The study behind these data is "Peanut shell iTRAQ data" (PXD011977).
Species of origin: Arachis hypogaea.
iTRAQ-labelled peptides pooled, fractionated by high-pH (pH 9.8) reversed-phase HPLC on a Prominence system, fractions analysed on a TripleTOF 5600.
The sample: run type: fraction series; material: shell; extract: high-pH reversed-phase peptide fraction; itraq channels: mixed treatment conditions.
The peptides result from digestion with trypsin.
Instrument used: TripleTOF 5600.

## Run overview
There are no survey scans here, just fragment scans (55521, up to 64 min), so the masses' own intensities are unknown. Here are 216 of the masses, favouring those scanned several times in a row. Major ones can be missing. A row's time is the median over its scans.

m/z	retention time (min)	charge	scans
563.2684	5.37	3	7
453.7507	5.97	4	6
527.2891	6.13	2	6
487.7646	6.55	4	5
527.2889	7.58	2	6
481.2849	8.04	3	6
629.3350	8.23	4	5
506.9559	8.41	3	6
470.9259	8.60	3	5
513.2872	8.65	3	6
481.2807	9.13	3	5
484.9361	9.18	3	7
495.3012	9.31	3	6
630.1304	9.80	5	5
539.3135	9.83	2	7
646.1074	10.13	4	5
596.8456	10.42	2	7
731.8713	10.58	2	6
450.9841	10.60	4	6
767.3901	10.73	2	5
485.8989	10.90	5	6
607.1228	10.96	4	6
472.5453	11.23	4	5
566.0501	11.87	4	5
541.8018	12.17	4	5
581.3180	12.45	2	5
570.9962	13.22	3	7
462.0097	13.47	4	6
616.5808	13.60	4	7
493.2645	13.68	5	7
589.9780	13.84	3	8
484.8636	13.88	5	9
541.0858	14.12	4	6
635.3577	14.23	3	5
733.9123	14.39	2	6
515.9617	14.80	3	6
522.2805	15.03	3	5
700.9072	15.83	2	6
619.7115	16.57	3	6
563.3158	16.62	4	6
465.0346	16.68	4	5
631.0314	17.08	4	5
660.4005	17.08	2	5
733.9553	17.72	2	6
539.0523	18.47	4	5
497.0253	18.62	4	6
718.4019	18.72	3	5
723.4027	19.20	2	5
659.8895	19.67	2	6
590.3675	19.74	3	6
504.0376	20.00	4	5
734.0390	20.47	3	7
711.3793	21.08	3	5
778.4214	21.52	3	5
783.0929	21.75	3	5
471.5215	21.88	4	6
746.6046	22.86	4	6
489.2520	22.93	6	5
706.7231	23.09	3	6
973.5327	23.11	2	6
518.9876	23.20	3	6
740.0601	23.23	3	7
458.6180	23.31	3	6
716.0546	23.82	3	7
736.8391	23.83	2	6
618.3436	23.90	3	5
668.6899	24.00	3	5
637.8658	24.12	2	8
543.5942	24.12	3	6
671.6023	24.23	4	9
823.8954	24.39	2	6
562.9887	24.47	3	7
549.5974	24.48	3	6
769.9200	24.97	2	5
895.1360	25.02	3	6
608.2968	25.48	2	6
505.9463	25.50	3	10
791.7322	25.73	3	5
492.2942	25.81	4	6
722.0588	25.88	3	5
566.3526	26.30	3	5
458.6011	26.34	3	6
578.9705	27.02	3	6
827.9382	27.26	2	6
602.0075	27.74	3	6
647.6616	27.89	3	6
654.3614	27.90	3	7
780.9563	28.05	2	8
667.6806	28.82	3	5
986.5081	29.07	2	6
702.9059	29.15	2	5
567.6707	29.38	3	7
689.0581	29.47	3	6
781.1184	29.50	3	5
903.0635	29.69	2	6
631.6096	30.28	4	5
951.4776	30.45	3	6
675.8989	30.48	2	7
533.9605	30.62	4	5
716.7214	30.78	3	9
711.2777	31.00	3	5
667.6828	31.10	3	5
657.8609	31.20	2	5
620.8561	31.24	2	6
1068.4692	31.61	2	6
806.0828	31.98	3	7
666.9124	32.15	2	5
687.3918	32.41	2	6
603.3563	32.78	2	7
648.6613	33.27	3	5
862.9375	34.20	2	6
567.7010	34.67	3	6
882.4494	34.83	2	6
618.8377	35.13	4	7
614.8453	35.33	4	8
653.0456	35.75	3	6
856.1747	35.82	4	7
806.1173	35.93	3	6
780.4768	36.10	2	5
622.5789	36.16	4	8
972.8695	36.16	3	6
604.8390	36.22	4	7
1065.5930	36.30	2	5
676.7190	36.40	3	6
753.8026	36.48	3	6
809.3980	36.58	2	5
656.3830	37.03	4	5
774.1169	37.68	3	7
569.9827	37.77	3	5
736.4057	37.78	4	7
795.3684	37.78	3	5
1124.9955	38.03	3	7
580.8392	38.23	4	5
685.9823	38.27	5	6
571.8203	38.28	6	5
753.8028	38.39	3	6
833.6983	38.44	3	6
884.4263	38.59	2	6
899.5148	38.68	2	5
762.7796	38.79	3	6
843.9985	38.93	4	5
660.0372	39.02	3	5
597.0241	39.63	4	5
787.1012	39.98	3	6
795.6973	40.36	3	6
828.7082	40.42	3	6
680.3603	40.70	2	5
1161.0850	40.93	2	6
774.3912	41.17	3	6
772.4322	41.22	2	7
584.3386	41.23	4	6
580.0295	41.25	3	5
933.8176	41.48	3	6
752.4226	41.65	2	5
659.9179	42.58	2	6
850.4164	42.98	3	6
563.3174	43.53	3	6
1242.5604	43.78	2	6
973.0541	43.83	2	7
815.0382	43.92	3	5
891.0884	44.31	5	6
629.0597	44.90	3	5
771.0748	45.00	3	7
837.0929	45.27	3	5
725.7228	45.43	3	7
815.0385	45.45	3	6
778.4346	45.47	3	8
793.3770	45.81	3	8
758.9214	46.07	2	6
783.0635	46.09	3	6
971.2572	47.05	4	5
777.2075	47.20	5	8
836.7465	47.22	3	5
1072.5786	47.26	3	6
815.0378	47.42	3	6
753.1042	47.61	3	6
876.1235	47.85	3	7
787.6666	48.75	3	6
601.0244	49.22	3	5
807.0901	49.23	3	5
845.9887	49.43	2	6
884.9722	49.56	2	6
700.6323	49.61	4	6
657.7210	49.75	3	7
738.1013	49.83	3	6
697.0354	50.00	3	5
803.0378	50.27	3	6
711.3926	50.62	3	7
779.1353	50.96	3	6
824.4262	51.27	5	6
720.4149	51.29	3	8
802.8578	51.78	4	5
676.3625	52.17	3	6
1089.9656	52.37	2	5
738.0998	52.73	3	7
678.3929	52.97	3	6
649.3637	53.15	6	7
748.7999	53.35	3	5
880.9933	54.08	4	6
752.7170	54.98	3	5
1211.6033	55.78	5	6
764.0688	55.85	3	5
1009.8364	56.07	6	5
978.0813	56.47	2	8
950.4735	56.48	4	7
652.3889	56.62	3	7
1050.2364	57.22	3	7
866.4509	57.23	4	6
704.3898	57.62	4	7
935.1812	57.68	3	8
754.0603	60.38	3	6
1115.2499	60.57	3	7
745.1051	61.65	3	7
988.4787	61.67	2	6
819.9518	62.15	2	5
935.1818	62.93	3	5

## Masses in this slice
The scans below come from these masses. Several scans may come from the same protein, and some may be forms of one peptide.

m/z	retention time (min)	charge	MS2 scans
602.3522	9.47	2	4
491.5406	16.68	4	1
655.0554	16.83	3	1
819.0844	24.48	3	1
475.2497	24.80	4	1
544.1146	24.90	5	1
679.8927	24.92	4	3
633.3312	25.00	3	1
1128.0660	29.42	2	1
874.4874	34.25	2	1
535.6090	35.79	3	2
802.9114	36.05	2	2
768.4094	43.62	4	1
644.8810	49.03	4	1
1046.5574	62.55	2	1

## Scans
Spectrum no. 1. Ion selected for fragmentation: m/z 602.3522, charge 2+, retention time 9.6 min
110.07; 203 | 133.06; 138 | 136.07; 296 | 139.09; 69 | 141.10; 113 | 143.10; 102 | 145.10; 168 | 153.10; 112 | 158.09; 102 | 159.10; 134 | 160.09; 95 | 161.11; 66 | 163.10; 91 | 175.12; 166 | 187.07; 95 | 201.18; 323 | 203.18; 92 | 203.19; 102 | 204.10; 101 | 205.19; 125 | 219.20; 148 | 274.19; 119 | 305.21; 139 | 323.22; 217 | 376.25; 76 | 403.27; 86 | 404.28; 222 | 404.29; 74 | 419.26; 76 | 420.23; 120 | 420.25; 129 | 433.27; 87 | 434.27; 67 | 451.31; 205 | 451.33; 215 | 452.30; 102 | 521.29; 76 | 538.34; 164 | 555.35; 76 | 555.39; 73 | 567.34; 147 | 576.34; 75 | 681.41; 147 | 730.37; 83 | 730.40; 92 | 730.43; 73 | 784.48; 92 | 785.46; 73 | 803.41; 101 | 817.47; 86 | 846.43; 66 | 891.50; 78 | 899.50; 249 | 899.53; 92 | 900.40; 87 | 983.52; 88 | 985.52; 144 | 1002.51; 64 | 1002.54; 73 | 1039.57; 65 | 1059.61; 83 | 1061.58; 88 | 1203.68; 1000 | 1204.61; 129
Fragment ions:
- y1 +R, 175.12
- y5, 555.35
- y7 +TQ, 784.48
- b1 +(itraq8)-D, 420.25
- b2 +T, 521.29
- b5 +QPG, 803.41
- y1-17, 158.09
- y5-17, 538.34
- tag ion, 305.21
ID: (itraq8)-DTQPGLLR (confidence 0.90)
From: NAD-dependent epimerase/dehydratase domain-containing protein (Ahy_A07g032501, A0A445C727)

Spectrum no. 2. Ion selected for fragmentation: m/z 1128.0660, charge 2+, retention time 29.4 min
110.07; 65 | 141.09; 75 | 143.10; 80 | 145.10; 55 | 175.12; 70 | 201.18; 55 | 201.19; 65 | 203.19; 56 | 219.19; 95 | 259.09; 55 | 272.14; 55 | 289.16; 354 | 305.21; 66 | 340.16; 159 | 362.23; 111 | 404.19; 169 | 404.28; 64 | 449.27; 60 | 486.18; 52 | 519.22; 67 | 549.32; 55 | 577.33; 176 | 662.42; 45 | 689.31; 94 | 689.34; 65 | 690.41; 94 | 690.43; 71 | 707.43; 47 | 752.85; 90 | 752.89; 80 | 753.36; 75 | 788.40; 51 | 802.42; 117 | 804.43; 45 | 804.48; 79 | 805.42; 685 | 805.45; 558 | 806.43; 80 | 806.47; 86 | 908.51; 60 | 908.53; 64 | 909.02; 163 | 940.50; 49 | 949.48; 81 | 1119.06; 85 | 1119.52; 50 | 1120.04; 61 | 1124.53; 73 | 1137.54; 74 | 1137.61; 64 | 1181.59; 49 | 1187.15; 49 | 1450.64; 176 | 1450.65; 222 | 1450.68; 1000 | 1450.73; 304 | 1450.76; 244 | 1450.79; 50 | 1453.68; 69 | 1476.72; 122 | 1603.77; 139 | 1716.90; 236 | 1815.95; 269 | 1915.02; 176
Fragment ions:
- y1 +R, 175.12
- y2 +N, 289.16
- y3 +D, 404.19
- y4 +D, 519.22
- y6 +GL, 689.31
- y7 +L, 802.42
- y8 +F, 949.48
- y10 +ST, 1137.54
- y13 +PSE, 1450.68
- b1 +(itraq8)-G, 362.23
- b2 +S, 449.27
- b3 +Q, 577.33
- b4 +L, 690.41
- b5 +D, 805.42
- y2-17, 272.14
- y10-18, 1119.52
- b5-17, 788.40
- a3, 549.32
- a4, 662.42
- precursor-18(2+), 1119.06
ID: (itraq8)-GSQLDPSESTFLGLDDNR (confidence 0.99)
From: Uncharacterized protein (Ahy_A10g049345, A0A445B6X0)

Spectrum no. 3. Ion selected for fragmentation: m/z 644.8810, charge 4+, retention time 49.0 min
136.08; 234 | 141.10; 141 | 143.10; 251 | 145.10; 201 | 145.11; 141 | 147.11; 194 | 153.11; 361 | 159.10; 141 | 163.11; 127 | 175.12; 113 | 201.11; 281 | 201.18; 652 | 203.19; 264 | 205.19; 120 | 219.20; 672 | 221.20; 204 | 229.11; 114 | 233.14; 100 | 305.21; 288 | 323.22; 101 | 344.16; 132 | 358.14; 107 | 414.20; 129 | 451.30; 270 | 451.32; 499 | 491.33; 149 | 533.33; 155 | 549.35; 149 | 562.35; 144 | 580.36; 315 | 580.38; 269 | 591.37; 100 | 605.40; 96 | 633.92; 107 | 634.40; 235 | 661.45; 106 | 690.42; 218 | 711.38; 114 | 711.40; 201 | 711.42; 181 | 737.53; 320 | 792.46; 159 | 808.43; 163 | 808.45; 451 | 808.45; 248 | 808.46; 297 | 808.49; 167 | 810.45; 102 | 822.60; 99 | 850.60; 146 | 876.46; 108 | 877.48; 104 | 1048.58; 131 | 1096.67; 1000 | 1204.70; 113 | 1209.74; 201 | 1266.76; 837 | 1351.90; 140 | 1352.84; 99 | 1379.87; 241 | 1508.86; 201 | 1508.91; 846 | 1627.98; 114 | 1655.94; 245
Fragment ions:
- y1 +K(itraq8), 451.32
- y2 +E, 580.36
- y3 +M, 711.40
- y4 +P, 808.45
- b1 +(itraq8)-K(itraq8), 737.53
- b2 +L, 850.60
- b3(2+) +M, 491.33
- b4 +D, 1096.67
- b5 +L, 1209.74
- b6 +G, 1266.76
- b7 +L, 1379.87
- b7(2+), 690.42
- b8 +E, 1508.91
- b9 +F, 1655.94
- y2-18, 562.35
- a2, 822.60
- internal PME, 358.14
- tag ion, 305.21
ID: (itraq8)-K(itraq8)LMDLGLEFIPMEK(itraq8) (confidence 0.99)
From: NAD-dependent epimerase/dehydratase domain-containing protein (Ahy_A07g032501, A0A445C727)

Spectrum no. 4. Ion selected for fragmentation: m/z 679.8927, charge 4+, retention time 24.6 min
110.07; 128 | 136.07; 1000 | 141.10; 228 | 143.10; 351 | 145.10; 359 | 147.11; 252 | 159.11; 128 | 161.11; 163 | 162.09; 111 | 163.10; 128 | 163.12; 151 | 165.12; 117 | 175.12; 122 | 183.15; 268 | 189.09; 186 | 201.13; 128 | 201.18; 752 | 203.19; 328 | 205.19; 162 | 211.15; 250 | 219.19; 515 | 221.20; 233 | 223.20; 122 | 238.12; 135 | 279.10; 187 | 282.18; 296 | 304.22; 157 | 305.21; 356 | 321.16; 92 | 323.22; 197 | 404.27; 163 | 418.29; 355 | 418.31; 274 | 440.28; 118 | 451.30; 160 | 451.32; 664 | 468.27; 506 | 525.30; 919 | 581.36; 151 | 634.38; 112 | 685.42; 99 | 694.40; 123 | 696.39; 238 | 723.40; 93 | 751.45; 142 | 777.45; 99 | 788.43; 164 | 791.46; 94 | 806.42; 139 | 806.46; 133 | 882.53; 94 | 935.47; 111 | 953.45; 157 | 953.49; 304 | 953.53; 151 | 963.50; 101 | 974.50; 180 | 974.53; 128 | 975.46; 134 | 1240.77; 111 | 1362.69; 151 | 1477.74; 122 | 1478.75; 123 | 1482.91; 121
Fragment ions:
- y1 +K(itraq8), 451.32
- y5, 1240.77
- y6(2+) +E, 685.42
- y7 +I, 1482.91
- y10(2+) +PLA, 882.53
- b1 +(itraq8)-Y, 468.27
- b2 +G, 525.30
- b4 +PT, 723.40
- b6 +TE, 953.49
- b6-18, 935.47
- a1, 440.28
- internal PLA, 282.18
- Y immonium, 136.07
- tag ion, 305.21
ID: (itraq8)-YGPTTEPLAIEDEIK(itraq8)K(itraq8) (confidence 0.99)
From: Glutathione peroxidase (Ahy_B06g080065, A0A444YH15)

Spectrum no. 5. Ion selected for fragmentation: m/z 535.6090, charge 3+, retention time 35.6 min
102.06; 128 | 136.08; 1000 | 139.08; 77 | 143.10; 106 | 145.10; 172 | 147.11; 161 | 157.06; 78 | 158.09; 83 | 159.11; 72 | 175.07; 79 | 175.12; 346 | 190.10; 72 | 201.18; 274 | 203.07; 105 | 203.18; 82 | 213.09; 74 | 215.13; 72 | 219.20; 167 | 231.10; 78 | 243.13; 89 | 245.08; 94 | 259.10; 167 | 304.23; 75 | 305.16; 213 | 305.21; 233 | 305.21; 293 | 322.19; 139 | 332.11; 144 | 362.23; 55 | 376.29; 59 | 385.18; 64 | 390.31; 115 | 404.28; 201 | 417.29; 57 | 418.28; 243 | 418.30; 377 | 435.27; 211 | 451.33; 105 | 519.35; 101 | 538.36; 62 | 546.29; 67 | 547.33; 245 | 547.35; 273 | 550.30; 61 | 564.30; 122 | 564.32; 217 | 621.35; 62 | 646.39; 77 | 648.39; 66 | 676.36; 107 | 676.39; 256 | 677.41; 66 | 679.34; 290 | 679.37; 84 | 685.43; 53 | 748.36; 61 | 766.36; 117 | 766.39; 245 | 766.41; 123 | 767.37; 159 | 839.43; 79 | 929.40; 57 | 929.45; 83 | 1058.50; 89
Fragment ions:
- y1 +R, 175.12
- y2 +F, 322.19
- y3 +I, 435.27
- y4 +E, 564.32
- y5 +D, 679.34
- y6 +S, 766.39
- y7 +Y, 929.45
- y8 +E, 1058.50
- b1 +(itraq8)-I, 418.30
- b2 +E, 547.35
- b3 +E, 676.39
- b4 +Y, 839.43
- y1-17, 158.09
- y2-17, 305.16
- y4-18, 546.29
- y6-18, 748.36
- a1, 390.31
- a2, 519.35
- a3, 648.39
- internal DE, 245.08
- internal SDE, 332.11
- E immonium, 102.06
- Y immonium, 136.08
- tag ion, 305.21
ID: (itraq8)-IEEYSDEIFR (confidence 0.99)
From: Ferredoxin--NADP reductase, chloroplastic (Ahy_Scaffold6g107842, A0A444WPH6)

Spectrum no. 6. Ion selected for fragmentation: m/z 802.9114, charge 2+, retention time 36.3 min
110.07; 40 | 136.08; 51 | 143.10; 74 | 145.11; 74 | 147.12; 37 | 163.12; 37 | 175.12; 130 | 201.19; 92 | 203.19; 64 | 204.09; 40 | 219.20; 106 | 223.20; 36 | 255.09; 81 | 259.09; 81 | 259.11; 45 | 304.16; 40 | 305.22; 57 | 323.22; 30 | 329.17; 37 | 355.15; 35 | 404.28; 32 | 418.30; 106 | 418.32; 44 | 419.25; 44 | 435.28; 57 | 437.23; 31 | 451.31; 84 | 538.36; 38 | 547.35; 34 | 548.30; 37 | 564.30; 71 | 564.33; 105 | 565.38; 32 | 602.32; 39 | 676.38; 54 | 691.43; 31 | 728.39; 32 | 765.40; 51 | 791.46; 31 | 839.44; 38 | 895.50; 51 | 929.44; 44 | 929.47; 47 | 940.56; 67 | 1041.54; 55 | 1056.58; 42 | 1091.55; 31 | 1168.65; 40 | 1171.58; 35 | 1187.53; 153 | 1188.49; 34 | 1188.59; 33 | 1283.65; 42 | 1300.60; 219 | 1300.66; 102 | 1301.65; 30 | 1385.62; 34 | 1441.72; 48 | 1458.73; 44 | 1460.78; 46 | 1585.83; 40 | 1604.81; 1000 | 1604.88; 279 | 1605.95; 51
Same neutral mass as scan 5, in a different charge state. The peaks in common include that scan's b1, b3, b4, y1 and y7.
Fragment ions:
- y1 +R, 175.12
- y7, 929.44
- y9 +EE, 1187.53
- b1 +(itraq8)-I, 418.30
- b3 +EE, 676.38
- b4 +Y, 839.44
- b8, 1283.65
- precursor, 1604.81
- Y immonium, 136.08
ID: (itraq8)-IEEYSDEIFR (confidence 0.90)
From: Ferredoxin--NADP reductase, chloroplastic (Ahy_Scaffold6g107842, A0A444WPH6)

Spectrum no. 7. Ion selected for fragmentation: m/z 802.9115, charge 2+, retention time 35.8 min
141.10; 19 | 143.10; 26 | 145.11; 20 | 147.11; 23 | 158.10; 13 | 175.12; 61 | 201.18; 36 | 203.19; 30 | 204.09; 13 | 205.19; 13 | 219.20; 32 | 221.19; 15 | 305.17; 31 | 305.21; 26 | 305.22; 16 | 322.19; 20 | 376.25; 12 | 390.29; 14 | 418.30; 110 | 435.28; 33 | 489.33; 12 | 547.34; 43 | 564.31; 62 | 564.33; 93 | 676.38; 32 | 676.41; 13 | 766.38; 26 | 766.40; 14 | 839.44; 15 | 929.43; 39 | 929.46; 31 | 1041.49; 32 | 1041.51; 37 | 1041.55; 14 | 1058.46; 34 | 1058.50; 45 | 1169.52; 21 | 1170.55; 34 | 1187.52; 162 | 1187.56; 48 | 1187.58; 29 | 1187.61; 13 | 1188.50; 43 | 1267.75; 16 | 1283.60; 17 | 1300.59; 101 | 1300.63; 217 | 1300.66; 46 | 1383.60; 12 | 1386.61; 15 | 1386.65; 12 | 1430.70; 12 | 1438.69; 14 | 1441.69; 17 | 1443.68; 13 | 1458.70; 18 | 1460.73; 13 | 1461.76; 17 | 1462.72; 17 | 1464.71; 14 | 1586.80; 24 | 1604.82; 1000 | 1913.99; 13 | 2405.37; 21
The same precursor as scan 6 and at about the same time. Recurring here: scan 6's b1, b3, b4, y1, y7 and y9.
Fragment ions:
- y1 +R, 175.12
- y2 +F, 322.19
- y3 +I, 435.28
- y4 +E, 564.31
- y6 +SD, 766.38
- y7 +Y, 929.43
- y8 +E, 1058.46
- y9 +E, 1187.52
- b1 +(itraq8)-I, 418.30
- b2 +E, 547.34
- b3 +E, 676.38
- b4 +Y, 839.44
- b6 +SD, 1041.51
- b7 +E, 1170.55
- b9 +IF, 1430.70
- y2-17, 305.17
- y9-18, 1169.52
- precursor, 1604.82
ID: (itraq8)-IEEYSDEIFR (confidence 0.99)
From: Ferredoxin--NADP reductase, chloroplastic (Ahy_Scaffold6g107842, A0A444WPH6)

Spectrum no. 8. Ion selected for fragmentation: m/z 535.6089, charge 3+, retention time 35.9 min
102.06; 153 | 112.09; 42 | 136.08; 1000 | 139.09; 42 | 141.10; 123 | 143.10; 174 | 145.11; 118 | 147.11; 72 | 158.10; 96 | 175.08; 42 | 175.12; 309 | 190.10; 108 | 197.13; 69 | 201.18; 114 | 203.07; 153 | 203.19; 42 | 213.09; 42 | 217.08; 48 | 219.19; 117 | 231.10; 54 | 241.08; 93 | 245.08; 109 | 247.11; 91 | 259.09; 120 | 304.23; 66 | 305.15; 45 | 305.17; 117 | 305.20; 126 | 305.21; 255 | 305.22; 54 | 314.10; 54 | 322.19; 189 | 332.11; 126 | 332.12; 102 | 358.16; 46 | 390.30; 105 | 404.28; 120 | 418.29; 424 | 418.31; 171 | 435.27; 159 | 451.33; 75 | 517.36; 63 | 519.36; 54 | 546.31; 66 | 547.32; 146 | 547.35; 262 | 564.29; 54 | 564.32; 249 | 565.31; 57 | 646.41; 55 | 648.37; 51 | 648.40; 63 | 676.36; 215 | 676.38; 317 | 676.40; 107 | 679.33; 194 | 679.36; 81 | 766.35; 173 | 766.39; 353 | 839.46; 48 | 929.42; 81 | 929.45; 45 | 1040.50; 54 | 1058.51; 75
Same precursor as scan 5 and at about the same time. The peaks in common include that scan's b3, y1, y2, y3, y4, y5, y6 and y8.
Fragment ions:
- y1 +R, 175.12
- y2 +F, 322.19
- y3 +I, 435.27
- y4 +E, 564.32
- y5 +D, 679.33
- y6 +S, 766.39
- y7 +Y, 929.42
- y8 +E, 1058.51
- b1 +(itraq8)-I, 418.29
- b2 +E, 547.35
- b3 +E, 676.38
- b4 +Y, 839.46
- y1-17, 158.10
- y2-17, 305.17
- y4-18, 546.31
- y8-18, 1040.50
- a1, 390.30
- a2, 519.36
- a3, 648.40
- internal SD, 203.07
- internal DE-28, 217.08
- internal EE-18, 241.08
- internal DE, 245.08
- internal EE, 259.09
- internal DEI, 358.16
- E immonium, 102.06
- Y immonium, 136.08
ID: (itraq8)-IEEYSDEIFR (confidence 0.99)
From: Ferredoxin--NADP reductase, chloroplastic (Ahy_Scaffold6g107842, A0A444WPH6)

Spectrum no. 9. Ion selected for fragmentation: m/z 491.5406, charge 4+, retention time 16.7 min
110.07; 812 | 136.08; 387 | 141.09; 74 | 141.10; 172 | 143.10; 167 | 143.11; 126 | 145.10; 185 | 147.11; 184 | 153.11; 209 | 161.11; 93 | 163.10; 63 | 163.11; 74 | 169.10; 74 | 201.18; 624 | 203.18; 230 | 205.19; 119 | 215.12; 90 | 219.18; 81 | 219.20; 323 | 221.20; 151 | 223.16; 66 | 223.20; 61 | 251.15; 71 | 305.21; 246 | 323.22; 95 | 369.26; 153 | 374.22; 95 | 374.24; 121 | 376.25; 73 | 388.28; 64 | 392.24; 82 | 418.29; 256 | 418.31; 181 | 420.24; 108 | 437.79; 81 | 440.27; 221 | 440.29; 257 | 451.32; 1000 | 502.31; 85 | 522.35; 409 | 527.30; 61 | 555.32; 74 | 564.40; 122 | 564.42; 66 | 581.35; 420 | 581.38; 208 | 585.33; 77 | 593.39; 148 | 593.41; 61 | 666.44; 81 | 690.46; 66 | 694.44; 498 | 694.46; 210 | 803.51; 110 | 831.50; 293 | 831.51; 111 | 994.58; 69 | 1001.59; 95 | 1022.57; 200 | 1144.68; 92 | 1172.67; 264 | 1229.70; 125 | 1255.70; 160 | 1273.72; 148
Fragment ions:
- y1 +K(itraq8), 451.32
- y2 +A, 522.35
- y3 +A, 593.39
- y4 +P, 690.46
- b1 +(itraq8)-L, 418.29
- b2 +Y, 581.35
- b3 +L, 694.44
- b4 +H, 831.50
- b6 +IG, 1001.59
- b8 +GN, 1172.67
- b9 +T, 1273.72
- b9-18, 1255.70
- a3, 666.44
- a4, 803.51
- internal PA-28, 141.10
- internal PA, 169.10
- internal LH, 251.15
- H immonium, 110.07
- Y immonium, 136.08
- tag ion, 305.21
ID: (itraq8)-LYLHIGGNTPAAK(itraq8) (confidence 0.90)
From: Uncharacterized protein (Ahy_A10g049345, A0A445B6X0)

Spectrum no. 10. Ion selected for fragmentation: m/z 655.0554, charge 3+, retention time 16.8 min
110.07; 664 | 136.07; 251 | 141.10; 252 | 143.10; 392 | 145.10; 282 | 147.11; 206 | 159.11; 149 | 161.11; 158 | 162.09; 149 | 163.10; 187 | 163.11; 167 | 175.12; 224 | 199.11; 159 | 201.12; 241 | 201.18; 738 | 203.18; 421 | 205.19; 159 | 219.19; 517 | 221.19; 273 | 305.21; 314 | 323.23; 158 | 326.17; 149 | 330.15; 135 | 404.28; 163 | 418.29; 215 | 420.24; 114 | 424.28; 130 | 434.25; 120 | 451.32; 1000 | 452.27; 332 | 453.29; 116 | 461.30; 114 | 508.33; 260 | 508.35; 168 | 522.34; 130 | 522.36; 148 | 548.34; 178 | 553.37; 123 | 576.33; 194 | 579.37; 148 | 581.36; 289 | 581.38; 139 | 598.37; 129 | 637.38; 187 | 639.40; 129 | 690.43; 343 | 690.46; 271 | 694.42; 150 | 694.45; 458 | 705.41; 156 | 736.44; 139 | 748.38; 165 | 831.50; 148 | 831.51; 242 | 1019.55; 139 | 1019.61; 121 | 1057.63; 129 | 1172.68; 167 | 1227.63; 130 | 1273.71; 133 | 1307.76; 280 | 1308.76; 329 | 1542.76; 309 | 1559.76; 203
Same neutral mass as scan 9, in a different charge state and at about the same time. The peaks in common include scan 9's b1, b2, b3, b4, b8, b9, y1 and y2.
Fragment ions:
- y1 +K(itraq8), 451.32
- y2 +A, 522.36
- b1 +(itraq8)-L, 418.29
- b2 +Y, 581.36
- b3 +L, 694.45
- b4 +H, 831.50
- b8, 1172.68
- b9 +T, 1273.71
- a2, 553.37
- H immonium, 110.07
- Y immonium, 136.07
- tag ion, 305.21
ID: (itraq8)-LYLHIGGNTPAAK(itraq8) (confidence 0.99)
From: Uncharacterized protein (Ahy_A10g049345, A0A445B6X0)

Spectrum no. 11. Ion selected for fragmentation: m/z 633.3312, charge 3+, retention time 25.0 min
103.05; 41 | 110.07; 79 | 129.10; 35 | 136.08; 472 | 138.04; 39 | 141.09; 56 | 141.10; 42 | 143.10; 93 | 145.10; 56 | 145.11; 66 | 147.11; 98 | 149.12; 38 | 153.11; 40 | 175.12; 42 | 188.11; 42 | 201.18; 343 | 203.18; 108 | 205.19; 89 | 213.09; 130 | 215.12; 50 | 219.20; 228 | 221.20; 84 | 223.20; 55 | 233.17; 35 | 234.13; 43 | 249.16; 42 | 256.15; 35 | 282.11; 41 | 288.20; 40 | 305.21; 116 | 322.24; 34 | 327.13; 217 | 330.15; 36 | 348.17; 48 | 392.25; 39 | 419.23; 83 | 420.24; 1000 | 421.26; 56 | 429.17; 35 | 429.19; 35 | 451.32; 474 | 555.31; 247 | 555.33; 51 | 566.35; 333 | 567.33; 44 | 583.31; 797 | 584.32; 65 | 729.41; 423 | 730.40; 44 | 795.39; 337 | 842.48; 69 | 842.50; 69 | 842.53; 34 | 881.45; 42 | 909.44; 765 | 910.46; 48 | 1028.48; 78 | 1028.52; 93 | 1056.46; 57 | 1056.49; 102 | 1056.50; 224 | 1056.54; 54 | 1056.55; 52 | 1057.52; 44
Fragment ions:
- y1 +K(itraq8), 451.32
- y2 +D, 566.35
- y3 +Y, 729.41
- y4 +L, 842.50
- b1 +(itraq8)-D, 420.24
- b2 +Y, 583.31
- b4 +PD, 795.39
- b5 +N, 909.44
- b6 +F, 1056.49
- a1, 392.25
- a2, 555.31
- internal PD, 213.09
- internal PDN, 327.13
- Y immonium, 136.08
- tag ion, 305.21
ID: (itraq8)-DYPDNFLYDK(itraq8) (confidence 0.99)
From: Ferredoxin--NADP reductase, chloroplastic (Ahy_Scaffold6g107842, A0A444WPH6)

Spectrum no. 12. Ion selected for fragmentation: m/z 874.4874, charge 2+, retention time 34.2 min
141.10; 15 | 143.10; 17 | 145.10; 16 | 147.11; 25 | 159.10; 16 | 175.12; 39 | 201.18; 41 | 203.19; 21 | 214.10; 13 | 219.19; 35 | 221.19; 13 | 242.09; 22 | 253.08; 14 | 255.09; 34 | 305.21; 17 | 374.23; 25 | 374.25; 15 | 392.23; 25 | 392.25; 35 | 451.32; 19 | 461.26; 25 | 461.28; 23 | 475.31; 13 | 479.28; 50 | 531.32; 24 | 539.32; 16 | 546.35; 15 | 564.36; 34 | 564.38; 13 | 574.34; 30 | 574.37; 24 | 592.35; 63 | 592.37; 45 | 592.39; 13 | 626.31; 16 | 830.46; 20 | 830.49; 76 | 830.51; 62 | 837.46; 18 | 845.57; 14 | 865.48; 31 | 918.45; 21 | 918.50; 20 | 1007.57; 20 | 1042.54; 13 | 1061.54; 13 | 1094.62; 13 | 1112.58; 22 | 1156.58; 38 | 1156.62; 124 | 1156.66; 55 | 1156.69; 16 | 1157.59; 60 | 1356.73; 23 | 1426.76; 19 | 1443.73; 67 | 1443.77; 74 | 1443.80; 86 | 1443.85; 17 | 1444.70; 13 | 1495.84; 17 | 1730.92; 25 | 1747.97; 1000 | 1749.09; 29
Fragment ions:
- y1 +R, 175.12
- y5, 531.32
- y7 +WL, 830.49
- y10 +PND, 1156.62
- y12 +SI, 1356.73
- b1 +(itraq8)-S, 392.25
- b2 +S, 479.28
- b3 +I, 592.37
- y9-17, 1042.54
- b2-18, 461.26
- a3, 564.36
- precursor-18(2+), 865.48
- precursor, 1747.97
- tag ion, 305.21
ID: (itraq8)-SSIPNDWLGTVVR (confidence 0.99)
From: Aspartate/glutamate/uridylate kinase domain-containing protein (Ahy_B05g077686, A0A444Z5K9)

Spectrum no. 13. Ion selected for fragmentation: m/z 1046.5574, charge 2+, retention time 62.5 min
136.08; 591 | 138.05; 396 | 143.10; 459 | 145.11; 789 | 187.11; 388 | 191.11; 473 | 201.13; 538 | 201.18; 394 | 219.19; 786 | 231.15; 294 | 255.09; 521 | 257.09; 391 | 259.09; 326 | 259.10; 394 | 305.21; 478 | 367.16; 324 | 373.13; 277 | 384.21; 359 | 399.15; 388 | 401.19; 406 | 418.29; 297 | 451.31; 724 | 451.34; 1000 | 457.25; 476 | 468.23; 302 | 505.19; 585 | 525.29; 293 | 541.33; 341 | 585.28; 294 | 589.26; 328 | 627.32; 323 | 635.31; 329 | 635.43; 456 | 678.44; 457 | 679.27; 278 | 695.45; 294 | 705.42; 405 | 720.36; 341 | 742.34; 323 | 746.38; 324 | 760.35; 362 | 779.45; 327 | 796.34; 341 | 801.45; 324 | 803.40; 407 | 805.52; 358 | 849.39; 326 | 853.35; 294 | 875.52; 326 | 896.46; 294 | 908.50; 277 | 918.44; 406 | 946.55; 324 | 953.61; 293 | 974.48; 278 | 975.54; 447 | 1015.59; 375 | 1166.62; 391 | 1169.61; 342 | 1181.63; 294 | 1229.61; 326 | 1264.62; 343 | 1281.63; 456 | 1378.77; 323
Fragment ions: none made
ID: no reliable match

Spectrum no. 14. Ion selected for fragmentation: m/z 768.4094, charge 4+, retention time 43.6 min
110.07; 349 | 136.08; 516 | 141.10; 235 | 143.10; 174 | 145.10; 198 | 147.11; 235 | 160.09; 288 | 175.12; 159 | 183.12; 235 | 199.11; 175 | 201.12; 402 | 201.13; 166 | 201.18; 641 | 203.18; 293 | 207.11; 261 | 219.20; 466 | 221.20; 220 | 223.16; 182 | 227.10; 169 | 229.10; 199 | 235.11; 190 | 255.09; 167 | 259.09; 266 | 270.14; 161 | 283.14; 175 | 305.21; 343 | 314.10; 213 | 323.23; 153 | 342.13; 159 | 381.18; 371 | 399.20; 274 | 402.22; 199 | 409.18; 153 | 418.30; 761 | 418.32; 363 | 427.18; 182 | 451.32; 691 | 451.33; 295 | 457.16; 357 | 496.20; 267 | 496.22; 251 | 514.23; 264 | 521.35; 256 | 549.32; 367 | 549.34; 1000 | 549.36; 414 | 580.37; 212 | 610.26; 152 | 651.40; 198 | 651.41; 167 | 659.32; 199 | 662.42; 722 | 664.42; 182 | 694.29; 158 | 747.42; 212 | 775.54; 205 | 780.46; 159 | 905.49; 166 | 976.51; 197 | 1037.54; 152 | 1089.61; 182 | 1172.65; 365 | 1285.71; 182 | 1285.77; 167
Fragment ions:
- y1 +R, 175.12
- y7, 747.42
- y9 +TG, 905.49
- y10 +A, 976.51
- y11 +I, 1089.61
- b1 +(itraq8)-I, 418.30
- b2 +M, 549.34
- b3 +L, 662.42
- y3-17, 402.22
- y12-64, 1172.65
- a2, 521.35
- internal PNA, 283.14
- internal PED, 342.13
- internal PEDD, 457.16
- H immonium, 110.07
ID: (itraq8)-IMLLPEDDPNAAHIM(ox)IATGTGVAPFR (confidence 0.90)
From: Ferredoxin--NADP reductase, chloroplastic (Ahy_Scaffold6g107842, A0A444WPH6)

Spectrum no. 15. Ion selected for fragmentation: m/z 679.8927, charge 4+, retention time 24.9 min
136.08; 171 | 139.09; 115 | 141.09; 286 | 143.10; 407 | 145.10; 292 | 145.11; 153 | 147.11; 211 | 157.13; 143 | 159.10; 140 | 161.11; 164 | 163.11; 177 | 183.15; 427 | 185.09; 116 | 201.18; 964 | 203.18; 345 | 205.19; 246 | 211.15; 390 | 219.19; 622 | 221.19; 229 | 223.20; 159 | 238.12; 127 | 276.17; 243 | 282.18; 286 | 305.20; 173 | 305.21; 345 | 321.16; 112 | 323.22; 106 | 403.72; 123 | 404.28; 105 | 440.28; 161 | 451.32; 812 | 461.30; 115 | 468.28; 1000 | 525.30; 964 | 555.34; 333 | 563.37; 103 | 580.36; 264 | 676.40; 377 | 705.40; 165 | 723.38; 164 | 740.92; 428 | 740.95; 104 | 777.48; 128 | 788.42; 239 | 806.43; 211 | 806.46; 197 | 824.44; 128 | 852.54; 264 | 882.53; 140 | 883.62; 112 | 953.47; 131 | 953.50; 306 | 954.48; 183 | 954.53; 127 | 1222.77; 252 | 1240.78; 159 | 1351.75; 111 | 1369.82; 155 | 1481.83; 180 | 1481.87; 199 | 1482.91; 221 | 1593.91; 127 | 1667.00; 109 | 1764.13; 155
Same precursor as scan 4 and at about the same time. Shared peaks include scan 4's b1, b2, b6, y1, y5, y7 and y10(2+).
Fragment ions:
- y1 +K(itraq8), 451.32
- y2 +K(itraq8), 883.62
- y4(2+) +EI, 563.37
- y5 +D, 1240.78
- y6 +E, 1369.82
- y7 +I, 1482.91
- y8(2+) +A, 777.48
- y9 +L, 1667.00
- y10(2+) +P, 882.53
- b1 +(itraq8)-Y, 468.28
- b2 +G, 525.30
- b5 +PTT, 824.44
- b6 +E, 953.50
- y5-18, 1222.77
- y6-18(2+), 676.40
- b4-18, 705.40
- b5-18, 806.43
- a1, 440.28
- internal PLA, 282.18
- Y immonium, 136.08
- tag ion, 305.21
ID: (itraq8)-YGPTTEPLAIEDEIK(itraq8)K(itraq8) (confidence 0.99)
From: Glutathione peroxidase (Ahy_B06g080065, A0A444YH15)

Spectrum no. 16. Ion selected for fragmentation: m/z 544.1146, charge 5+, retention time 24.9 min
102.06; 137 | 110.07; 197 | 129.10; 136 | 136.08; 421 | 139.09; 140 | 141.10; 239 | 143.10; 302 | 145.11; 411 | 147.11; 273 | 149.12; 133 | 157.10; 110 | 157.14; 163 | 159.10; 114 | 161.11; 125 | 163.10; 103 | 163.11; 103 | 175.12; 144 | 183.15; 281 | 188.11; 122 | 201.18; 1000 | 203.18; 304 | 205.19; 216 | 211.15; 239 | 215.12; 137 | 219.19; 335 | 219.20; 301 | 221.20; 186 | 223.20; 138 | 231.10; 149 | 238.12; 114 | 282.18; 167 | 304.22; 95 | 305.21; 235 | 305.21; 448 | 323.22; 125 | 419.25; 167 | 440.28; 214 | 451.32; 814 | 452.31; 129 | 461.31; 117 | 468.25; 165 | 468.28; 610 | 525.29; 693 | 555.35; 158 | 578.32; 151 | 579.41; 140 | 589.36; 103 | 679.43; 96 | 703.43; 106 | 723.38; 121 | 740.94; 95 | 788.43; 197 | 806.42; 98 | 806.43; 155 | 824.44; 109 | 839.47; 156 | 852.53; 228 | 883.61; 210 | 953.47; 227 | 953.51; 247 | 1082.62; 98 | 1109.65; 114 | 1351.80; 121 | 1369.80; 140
The same neutral mass as scan 4, in a different charge state and at about the same time. Shared peaks include scan 4's b1, b2, b4, b6 and y1.
Fragment ions:
- y1 +K(itraq8), 451.32
- y2 +K(itraq8), 883.61
- y6, 1369.80
- b1 +(itraq8)-Y, 468.28
- b2 +G, 525.29
- b4 +PT, 723.38
- b5 +T, 824.44
- b6 +E, 953.47
- y6-18, 1351.80
- b5-18, 806.43
- a1, 440.28
- Y immonium, 136.08
- tag ion, 305.21
ID: (itraq8)-YGPTTEPLAIEDEIK(itraq8)K(itraq8) (confidence 0.90)
From: Glutathione peroxidase (Ahy_B06g080065, A0A444YH15)

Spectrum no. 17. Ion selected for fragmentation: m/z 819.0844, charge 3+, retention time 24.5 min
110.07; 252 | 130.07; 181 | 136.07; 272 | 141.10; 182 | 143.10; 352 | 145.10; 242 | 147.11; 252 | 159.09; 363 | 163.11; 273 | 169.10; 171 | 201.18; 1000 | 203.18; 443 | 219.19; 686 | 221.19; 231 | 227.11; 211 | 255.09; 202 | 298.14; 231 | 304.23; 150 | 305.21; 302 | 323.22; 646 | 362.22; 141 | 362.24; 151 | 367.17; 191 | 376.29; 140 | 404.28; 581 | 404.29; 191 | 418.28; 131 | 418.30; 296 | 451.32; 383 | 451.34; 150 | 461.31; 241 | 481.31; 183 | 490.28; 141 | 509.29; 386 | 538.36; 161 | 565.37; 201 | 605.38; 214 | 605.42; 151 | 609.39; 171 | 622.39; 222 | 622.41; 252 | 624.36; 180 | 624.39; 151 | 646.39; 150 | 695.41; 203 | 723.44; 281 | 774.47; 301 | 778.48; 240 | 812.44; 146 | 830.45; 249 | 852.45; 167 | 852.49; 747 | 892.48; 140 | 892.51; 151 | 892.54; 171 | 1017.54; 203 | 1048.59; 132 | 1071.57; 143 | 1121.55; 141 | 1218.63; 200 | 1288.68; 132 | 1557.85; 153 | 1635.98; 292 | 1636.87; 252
Fragment ions:
- y1 +K(itraq8), 451.32
- y2 +N, 565.37
- y6, 1121.55
- b2 +(itraq8)-GF, 509.29
- b3 +I, 622.39
- b5 +VG, 778.48
- b6 +N, 892.51
- a2, 481.31
- Y immonium, 136.07
ID: (itraq8)-GFIVGNPETDDYYDNK(itraq8) (confidence 0.90)
From: Carboxypeptidase (Ahy_A01g001124, A0A445EME4)

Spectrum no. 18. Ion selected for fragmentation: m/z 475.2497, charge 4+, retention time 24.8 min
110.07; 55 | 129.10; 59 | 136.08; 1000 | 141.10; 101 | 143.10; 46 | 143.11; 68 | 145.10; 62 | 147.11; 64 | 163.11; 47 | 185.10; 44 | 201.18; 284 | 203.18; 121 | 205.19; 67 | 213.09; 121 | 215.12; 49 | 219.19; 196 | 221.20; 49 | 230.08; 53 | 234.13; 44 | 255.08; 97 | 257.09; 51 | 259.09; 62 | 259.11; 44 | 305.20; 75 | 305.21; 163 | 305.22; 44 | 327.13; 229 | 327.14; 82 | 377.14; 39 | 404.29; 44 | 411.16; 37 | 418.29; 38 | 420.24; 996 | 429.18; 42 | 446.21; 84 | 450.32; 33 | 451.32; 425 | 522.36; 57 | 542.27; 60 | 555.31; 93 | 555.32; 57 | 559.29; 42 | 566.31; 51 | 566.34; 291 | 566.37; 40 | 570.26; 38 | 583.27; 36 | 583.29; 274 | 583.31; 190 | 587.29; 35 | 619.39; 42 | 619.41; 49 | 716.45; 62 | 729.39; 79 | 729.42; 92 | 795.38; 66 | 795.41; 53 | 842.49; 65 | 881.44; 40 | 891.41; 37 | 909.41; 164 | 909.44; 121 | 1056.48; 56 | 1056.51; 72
The same neutral mass as scan 11, in a different charge state and at about the same time. The peaks in common include that scan's b1, b2, b4, b6, y1, y2, y3 and y4.
Fragment ions:
- y1 +K(itraq8), 451.32
- y2 +D, 566.34
- y3 +Y, 729.42
- y4 +L, 842.49
- b1 +(itraq8)-D, 420.24
- b2 +Y, 583.29
- b4 +PD, 795.38
- b5 +N, 909.41
- b6 +F, 1056.48
- b5-18, 891.41
- a2, 555.31
- internal DN, 230.08
- internal PDN, 327.13
- internal DNF, 377.14
- internal PDNFL, 587.29
- Y immonium, 136.08
- tag ion, 305.21
ID: (itraq8)-DYPDNFLYDK(itraq8) (confidence 0.99)
From: Ferredoxin--NADP reductase, chloroplastic (Ahy_Scaffold6g107842, A0A444WPH6)

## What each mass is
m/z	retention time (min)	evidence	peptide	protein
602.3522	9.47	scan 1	(itraq8)-DTQPGLLR	NAD-dependent epimerase/dehydratase domain-containing protein (A0A445C727)
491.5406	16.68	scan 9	(itraq8)-LYLHIGGNTPAAK(itraq8)	Uncharacterized protein (A0A445B6X0)
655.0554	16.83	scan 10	(itraq8)-LYLHIGGNTPAAK(itraq8)	Uncharacterized protein (A0A445B6X0)
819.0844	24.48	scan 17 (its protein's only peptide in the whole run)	(itraq8)-GFIVGNPETDDYYDNK(itraq8)	Carboxypeptidase (A0A445EME4) (rests on one peptide)
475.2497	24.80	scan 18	(itraq8)-DYPDNFLYDK(itraq8)	Ferredoxin--NADP reductase, chloroplastic (A0A444WPH6)
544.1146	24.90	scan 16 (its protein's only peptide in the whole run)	(itraq8)-YGPTTEPLAIEDEIK(itraq8)K(itraq8)	Glutathione peroxidase (A0A444YH15) (rests on one peptide)
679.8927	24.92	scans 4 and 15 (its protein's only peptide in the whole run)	(itraq8)-YGPTTEPLAIEDEIK(itraq8)K(itraq8)	Glutathione peroxidase (A0A444YH15) (rests on one peptide)
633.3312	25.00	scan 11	(itraq8)-DYPDNFLYDK(itraq8)	Ferredoxin--NADP reductase, chloroplastic (A0A444WPH6)
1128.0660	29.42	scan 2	(itraq8)-GSQLDPSESTFLGLDDNR	Uncharacterized protein (A0A445B6X0)
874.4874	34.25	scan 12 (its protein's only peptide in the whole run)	(itraq8)-SSIPNDWLGTVVR	Aspartate/glutamate/uridylate kinase domain-containing protein (A0A444Z5K9) (rests on one peptide)
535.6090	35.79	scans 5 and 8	(itraq8)-IEEYSDEIFR	Ferredoxin--NADP reductase, chloroplastic (A0A444WPH6)
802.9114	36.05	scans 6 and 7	(itraq8)-IEEYSDEIFR	Ferredoxin--NADP reductase, chloroplastic (A0A444WPH6)
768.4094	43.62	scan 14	(itraq8)-IMLLPEDDPNAAHIM(ox)IATGTGVAPFR	Ferredoxin--NADP reductase, chloroplastic (A0A444WPH6)
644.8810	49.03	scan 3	(itraq8)-K(itraq8)LMDLGLEFIPMEK(itraq8)	NAD-dependent epimerase/dehydratase domain-containing protein (A0A445C727)
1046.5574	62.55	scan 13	unassigned	-

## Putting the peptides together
- Scans 1 and 3: 2 peptides of NAD-dependent epimerase/dehydratase domain-containing protein (Ahy_A07g032501, A0A445C727). These scans cover residues 262-269 and 276-289 of its 305 residues.
- Scans 2, 9 and 10: 2 peptides of Uncharacterized protein (Ahy_A10g049345, A0A445B6X0). These scans cover residues 82-94 and 371-388 of its 639 residues.
- Scans 5, 6, 7, 8, 11, 14 and 18: 3 peptides of Ferredoxin--NADP reductase, chloroplastic (Ahy_Scaffold6g107842, A0A444WPH6). These scans cover residues 217-242, 286-295 and 315-324 of its 377 residues.